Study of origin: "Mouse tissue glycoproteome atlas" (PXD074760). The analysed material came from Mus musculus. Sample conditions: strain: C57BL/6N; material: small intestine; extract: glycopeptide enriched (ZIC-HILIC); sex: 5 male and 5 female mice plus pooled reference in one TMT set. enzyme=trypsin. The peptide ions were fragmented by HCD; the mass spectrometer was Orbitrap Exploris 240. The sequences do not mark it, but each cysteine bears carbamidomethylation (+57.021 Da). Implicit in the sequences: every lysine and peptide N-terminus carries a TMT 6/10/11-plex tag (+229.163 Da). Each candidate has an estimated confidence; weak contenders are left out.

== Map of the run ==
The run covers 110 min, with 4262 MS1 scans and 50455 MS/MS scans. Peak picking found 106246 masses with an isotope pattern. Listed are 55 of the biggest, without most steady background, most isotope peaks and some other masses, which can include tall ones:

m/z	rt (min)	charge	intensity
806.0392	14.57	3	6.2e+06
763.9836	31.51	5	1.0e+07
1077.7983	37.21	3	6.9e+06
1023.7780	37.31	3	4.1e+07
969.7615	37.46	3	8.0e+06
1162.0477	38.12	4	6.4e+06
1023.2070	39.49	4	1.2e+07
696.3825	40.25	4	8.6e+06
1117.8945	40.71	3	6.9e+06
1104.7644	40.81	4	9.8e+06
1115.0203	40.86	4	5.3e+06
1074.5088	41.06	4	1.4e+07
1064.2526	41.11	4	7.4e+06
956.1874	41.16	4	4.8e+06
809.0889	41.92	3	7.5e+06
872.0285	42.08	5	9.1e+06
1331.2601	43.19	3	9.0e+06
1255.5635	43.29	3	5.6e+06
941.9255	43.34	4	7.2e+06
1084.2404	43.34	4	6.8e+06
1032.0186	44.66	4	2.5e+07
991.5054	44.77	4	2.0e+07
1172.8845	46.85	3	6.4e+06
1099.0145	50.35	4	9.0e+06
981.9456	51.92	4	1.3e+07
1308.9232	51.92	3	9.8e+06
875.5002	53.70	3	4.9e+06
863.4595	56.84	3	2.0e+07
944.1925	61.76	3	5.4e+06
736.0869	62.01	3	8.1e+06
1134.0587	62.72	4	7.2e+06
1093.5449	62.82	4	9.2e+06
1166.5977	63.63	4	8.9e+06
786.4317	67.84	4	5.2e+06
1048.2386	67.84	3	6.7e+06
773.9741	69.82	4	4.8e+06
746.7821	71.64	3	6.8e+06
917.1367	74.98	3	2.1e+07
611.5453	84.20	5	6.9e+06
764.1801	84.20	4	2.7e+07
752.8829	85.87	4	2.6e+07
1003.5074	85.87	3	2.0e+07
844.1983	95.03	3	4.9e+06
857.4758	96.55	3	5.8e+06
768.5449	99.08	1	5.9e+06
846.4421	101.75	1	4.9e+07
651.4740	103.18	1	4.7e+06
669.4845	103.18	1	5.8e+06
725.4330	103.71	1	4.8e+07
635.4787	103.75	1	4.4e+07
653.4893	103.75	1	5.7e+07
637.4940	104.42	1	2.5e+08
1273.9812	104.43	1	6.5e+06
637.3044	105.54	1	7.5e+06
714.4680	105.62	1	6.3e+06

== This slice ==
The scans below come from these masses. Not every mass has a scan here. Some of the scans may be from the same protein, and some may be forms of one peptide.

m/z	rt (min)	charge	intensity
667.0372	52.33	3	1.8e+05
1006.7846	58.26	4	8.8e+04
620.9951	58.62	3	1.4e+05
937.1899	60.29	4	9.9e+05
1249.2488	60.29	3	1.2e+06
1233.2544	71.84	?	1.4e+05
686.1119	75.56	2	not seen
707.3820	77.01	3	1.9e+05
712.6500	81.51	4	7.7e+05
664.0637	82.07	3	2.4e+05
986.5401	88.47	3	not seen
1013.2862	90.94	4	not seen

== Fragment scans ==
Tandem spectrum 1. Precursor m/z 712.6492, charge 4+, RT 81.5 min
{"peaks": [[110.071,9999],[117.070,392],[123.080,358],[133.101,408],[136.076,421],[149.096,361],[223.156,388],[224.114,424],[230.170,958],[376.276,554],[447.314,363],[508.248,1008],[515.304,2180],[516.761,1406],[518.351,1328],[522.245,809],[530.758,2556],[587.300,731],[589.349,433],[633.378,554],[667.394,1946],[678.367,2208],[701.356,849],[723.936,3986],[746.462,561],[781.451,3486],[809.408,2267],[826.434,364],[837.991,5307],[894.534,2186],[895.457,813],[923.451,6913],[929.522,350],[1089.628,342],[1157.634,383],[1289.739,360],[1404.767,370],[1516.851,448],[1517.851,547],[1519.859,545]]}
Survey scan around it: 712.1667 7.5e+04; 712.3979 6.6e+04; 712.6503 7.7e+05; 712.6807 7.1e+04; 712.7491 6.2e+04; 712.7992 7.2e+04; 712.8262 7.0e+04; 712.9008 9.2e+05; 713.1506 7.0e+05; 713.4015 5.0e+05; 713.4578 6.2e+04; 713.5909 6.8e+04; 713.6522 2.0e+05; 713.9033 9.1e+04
Possible sequences:
* VADYMNHLIDIGVAGFRLDAAK (secure, 99%)
Peak annotations:
110.071 → H immonium
136.076 → Y immonium
230.170 → whole tag
376.276 → y1
447.314 → y2
515.304 → b3
518.351 → y3
522.245 → b7-NH3 2+
530.758 → b7 2+
587.300 → b8 2+
589.349 → y9 2+
633.378 → y4
667.394 → y11 2+
678.367 → b4
701.356 → b10 2+
723.936 → y12 2+
746.462 → y5
781.451 → y13 2+
809.408 → b5
837.991 → y14 2+
894.534 → y15 2+
895.457 → a6
923.451 → b6
1089.628 → y8-NH3

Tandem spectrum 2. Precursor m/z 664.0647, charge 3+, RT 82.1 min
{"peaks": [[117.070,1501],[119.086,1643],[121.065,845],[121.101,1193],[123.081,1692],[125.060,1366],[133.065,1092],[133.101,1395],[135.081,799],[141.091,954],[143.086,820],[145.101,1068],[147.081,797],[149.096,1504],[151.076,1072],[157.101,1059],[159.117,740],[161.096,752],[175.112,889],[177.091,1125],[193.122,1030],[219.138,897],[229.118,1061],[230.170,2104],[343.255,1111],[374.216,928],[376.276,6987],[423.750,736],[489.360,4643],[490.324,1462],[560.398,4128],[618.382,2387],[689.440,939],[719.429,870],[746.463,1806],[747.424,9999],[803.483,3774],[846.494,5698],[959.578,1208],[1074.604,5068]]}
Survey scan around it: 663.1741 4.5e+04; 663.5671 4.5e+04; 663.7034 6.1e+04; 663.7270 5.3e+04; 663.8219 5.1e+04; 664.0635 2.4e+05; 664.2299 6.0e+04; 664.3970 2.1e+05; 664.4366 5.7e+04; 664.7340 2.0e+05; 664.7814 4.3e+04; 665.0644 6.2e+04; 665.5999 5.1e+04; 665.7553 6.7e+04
Possible sequences:
* IFQEVIDLGGEAIK (secure, 99%)
Peak annotations:
229.118 → int(EV)
230.170 → whole tag
343.255 → b1
376.276 → y1
489.360 → y2
490.324 → b2
560.398 → y3
618.382 → b3
689.440 → y4
719.429 → a4
746.463 → y5
747.424 → b4
803.483 → y6
846.494 → b5
959.578 → b6
1074.604 → b7

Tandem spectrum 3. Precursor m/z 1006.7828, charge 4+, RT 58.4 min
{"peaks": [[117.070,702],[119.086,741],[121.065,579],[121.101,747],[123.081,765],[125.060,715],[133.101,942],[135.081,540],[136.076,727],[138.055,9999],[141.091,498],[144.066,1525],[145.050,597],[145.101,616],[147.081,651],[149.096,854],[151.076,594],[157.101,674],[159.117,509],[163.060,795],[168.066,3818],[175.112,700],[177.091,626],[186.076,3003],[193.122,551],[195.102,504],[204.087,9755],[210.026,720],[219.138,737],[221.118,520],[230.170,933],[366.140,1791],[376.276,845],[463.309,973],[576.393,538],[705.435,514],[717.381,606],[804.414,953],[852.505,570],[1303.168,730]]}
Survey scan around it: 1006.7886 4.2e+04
Possible sequences:
* YLSEVASGENKQTTVSNSQQAYQEAFEISK (uncertain, 60%)
Peak annotations:
136.076 → Y immonium
230.170 → whole tag
376.276 → y1
463.309 → y2
576.393 → y3
705.435 → y4
852.505 → y5

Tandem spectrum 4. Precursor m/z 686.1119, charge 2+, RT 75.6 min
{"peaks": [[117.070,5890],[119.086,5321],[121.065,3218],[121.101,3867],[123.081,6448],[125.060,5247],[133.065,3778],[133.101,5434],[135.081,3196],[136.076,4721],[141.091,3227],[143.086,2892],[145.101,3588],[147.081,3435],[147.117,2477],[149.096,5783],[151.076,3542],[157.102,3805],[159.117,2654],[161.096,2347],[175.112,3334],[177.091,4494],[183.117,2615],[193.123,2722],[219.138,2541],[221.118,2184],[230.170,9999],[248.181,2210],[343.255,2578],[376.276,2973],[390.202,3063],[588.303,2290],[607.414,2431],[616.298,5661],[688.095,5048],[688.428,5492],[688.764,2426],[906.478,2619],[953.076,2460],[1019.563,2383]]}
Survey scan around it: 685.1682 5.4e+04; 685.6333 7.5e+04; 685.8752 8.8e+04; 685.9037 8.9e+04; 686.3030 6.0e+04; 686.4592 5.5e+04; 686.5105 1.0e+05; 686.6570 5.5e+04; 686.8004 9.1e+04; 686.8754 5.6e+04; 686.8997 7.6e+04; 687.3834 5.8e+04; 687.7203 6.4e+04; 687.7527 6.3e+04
Possible sequences: unidentified

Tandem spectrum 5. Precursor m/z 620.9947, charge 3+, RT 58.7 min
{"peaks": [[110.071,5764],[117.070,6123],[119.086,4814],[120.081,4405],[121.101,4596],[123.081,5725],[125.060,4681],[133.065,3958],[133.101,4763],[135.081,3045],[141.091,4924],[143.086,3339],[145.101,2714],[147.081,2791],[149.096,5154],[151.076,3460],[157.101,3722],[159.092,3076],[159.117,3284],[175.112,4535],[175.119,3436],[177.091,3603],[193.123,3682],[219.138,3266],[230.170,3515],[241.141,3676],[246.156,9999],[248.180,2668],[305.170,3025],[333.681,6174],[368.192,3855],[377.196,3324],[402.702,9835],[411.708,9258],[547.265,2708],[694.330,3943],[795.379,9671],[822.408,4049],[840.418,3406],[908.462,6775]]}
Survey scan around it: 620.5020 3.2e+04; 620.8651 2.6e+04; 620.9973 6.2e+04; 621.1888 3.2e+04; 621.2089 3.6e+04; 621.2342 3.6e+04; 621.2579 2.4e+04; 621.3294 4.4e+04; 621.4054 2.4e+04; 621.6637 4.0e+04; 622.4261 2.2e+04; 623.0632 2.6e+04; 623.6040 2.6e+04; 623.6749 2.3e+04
Possible sequences:
* GHGAGGSSILTFWDAR (secure, 99%)
Peak annotations:
110.071 → H immonium
120.081 → F immonium
159.092 → W immonium
175.119 → y1
230.170 → whole tag
241.141 → b3 2+
246.156 → y2
305.170 → b5 2+
333.681 → b6 2+
368.192 → b7-H2O 2+
377.196 → b7 2+
411.708 → b8-H2O 2+
547.265 → y4
694.330 → y5
795.379 → y6
822.408 → b8-H2O
840.418 → b8
908.462 → y7

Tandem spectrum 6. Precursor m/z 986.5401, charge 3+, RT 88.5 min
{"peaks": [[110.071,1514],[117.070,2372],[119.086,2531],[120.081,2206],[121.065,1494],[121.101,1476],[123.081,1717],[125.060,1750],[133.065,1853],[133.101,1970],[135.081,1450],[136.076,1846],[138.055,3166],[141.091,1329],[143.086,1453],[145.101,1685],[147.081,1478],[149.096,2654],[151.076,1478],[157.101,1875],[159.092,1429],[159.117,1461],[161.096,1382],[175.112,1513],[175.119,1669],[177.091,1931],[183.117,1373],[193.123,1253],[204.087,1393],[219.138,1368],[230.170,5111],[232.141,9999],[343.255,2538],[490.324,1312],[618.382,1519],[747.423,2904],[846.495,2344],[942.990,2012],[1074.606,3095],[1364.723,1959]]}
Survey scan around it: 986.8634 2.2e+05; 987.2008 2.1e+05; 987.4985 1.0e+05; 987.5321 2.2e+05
Against scan 2, the neutral mass is about 967.43 Da heavier. Recurring here: that scan's b1, b2, b3, b4, b5 and b7.
Possible sequences:
* IFQEVIDLGGEAIKGSEYFGNGR (probable, 90%)
Peak annotations:
120.081 → F immonium
136.076 → Y immonium
175.119 → y1
230.170 → whole tag
232.141 → y2
343.255 → b1
490.324 → b2
618.382 → b3
747.423 → b4
846.495 → b5
1074.606 → b7

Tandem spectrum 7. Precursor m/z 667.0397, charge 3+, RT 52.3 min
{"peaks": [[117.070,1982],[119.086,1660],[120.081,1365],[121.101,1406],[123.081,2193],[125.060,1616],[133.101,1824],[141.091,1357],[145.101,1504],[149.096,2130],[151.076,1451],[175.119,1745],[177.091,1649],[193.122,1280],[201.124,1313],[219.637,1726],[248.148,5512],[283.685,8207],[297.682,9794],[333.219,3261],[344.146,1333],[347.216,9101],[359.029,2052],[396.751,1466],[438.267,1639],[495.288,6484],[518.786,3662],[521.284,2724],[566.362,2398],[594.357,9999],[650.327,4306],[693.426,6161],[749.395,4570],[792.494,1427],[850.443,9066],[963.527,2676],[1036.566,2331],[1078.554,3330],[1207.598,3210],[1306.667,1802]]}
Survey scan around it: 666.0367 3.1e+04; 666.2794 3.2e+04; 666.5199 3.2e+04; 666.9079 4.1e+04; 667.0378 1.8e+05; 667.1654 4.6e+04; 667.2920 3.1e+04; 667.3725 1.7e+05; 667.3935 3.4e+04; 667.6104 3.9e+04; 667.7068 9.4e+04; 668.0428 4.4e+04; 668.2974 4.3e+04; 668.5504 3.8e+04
Possible sequences:
* AHGVVVEDITVEQAFR (secure, 99%)
Peak annotations:
120.081 → F immonium
175.119 → y1
201.124 → int(TV)
219.637 → b2 2+
248.148 → b3 2+
297.682 → b4 2+
344.146 → int(VED)
347.216 → b5 2+
396.751 → b6 2+
438.267 → b2
495.288 → b3
518.786 → b8 2+
521.284 → y4
566.362 → a4
594.357 → b4
650.327 → y5
693.426 → b5
749.395 → y6
792.494 → b6
850.443 → y7
963.527 → y8
1036.566 → b8
1078.554 → y9
1207.598 → y10
1306.667 → y11

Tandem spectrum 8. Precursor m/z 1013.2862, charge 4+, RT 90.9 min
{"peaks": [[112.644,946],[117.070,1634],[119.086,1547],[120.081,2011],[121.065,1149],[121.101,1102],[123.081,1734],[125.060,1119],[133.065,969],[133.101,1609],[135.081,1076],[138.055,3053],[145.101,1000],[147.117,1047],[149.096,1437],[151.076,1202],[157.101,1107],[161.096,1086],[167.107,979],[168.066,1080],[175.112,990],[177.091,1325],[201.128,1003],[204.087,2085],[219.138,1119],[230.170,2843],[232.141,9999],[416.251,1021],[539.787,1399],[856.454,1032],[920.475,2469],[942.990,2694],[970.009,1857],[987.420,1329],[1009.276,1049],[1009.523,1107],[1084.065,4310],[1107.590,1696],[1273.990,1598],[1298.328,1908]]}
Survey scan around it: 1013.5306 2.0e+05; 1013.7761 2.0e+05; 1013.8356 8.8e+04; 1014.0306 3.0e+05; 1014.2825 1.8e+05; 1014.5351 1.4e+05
Possible sequences:
* WFSQGSRPFIFQEVIDLGGEAIKGSEYFGNGR (uncertain, 60%)
Peak annotations:
120.081 → F immonium
230.170 → whole tag
232.141 → y2
416.251 → b1
539.787 → b7 2+
920.475 → b13 2+
970.009 → b14 2+
1084.065 → b16 2+

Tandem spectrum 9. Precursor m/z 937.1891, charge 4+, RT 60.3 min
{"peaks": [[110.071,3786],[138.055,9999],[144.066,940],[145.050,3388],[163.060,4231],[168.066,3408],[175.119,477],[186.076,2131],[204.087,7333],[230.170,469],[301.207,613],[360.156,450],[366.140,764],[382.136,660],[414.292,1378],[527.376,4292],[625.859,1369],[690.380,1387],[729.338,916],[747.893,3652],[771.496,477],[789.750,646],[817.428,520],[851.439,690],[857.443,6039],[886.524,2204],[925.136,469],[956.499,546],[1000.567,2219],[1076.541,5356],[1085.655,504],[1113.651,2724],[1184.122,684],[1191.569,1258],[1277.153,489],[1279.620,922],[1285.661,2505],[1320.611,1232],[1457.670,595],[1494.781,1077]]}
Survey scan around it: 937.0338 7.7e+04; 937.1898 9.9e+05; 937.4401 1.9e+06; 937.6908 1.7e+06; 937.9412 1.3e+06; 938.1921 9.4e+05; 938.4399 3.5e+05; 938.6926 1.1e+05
Possible sequences:
* ALLPFDNLHEDPCLLTN[+1378.4757]R (probable, 90%)
Peak annotations:
110.071 → H immonium
138.055 → ox HexNAc fragment
144.066 → ox HexNAc fragment
168.066 → ox HexNAc-2H2O
175.119 → y1
186.076 → ox HexNAc-H2O
204.087 → ox HexNAc
230.170 → whole tag
301.207 → b1
360.156 → int(PFD)
366.140 → ox HexHexNAc
382.136 → int(HED)
414.292 → b2
527.376 → b3
625.859 → b9 2+
690.380 → b10 2+
747.893 → b11 2+
771.496 → b5
789.750 → Y0 3+
857.443 → Y1 3+
886.524 → b6
925.136 → Y2 3+
1000.567 → b7
1085.655 → a8
1113.651 → b8
1184.122 → Y0 2+
1285.661 → Y1 2+
1494.781 → b11

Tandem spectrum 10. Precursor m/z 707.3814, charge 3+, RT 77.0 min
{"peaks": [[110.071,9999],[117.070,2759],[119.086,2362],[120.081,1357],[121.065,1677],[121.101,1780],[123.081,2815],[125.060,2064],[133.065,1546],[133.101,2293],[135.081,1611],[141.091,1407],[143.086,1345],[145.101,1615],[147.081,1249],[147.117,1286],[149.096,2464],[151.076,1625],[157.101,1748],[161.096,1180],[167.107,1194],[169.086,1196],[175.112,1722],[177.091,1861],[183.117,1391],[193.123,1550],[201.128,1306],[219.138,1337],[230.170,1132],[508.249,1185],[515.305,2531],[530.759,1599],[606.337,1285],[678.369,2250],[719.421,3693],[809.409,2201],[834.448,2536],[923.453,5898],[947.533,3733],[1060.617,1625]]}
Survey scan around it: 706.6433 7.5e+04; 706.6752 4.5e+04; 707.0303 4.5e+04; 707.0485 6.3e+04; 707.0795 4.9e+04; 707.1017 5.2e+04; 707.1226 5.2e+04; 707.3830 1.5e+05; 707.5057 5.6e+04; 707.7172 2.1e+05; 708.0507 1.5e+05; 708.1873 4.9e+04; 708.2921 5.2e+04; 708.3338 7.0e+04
Relative to scan 1, this peptide measures about 727.45 Da lighter. Recurring here: scan 1's b3, b4, b5, b6 and b7 2+.
Possible sequences:
* VADYMNHLIDIGVAGFR (secure, 99%)
Peak annotations:
110.071 → H immonium
120.081 → F immonium
230.170 → whole tag
515.305 → b3
530.759 → b7 2+
606.337 → y6
678.369 → b4
719.421 → y7
809.409 → b5
834.448 → y8
923.453 → b6
947.533 → y9
1060.617 → y10

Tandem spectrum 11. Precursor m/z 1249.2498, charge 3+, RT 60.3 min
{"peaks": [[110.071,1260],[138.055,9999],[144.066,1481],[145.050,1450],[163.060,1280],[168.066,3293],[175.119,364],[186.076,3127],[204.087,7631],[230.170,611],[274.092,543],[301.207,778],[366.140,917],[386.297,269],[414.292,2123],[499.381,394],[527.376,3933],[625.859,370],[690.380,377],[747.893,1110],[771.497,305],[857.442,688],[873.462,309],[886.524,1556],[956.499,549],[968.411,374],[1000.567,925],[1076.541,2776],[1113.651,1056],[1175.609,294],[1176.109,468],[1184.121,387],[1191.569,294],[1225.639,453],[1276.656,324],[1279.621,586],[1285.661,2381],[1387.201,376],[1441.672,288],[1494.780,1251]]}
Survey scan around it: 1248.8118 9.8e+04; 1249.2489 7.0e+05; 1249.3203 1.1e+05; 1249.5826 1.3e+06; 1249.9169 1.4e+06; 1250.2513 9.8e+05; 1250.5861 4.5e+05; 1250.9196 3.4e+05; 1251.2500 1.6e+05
Possible sequences:
* ALLPFDNLHEDPCLLTNR, glycosylated (about 1379 Da of glycan, composition uncertain) (probable, 90%)
Peak annotations:
110.071 → H immonium
138.055 → ox HexNAc fragment
144.066 → ox HexNAc fragment
168.066 → ox HexNAc-2H2O
175.119 → y1
186.076 → ox HexNAc-H2O
204.087 → ox HexNAc
230.170 → whole tag
301.207 → b1
366.140 → ox HexHexNAc
386.297 → a2
414.292 → b2
499.381 → a3
527.376 → b3
625.859 → b9 2+
690.380 → b10 2+
747.893 → b11 2+
771.497 → b5
857.442 → Y1 3+
873.462 → y7
886.524 → b6
1000.567 → b7
1113.651 → b8
1184.121 → Y0 2+
1285.661 → Y1 2+
1387.201 → Y2 2+
1494.780 → b11

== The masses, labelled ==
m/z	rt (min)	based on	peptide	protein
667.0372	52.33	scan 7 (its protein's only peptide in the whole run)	AHGVVVEDITVEQAFR	Hdhd3 (rests on one peptide)
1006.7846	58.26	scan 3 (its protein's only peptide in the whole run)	YLSEVASGENKQTTVSNSQQAYQEAFEISK (uncertain)	Ywhab, if the peptide is right (rests on one peptide)
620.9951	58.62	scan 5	GHGAGGSSILTFWDAR	Amy2a5
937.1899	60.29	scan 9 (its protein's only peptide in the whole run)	ALLPFDNLHEDPCLLTN[+1378.4757]R	Epx (rests on one peptide)
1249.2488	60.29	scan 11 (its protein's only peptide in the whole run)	ALLPFDNLHEDPCLLTNR, glycosylated (about 1379 Da of glycan, composition uncertain)	Epx (rests on one peptide)
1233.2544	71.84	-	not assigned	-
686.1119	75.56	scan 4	not assigned	-
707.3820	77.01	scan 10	VADYMNHLIDIGVAGFR	Amy2a5 (or a close relative)
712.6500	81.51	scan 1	VADYMNHLIDIGVAGFRLDAAK	Amy2a5
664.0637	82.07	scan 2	IFQEVIDLGGEAIK	Amy2a5
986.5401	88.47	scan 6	IFQEVIDLGGEAIKGSEYFGNGR	Amy2a5
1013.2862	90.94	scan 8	WFSQGSRPFIFQEVIDLGGEAIKGSEYFGNGR (uncertain)	Amy2a5, if the peptide is right

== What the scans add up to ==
- Scans 1, 2, 5, 6 and 10: 5 peptides of Pancreatic alpha-amylase 2a5 (Amy2a5, P00688). These scans cover residues 191-212, 242-264 and 316-331 of its 508 residues. 1 of the peptides could also come from a close relative. Scan 8 may belong here too.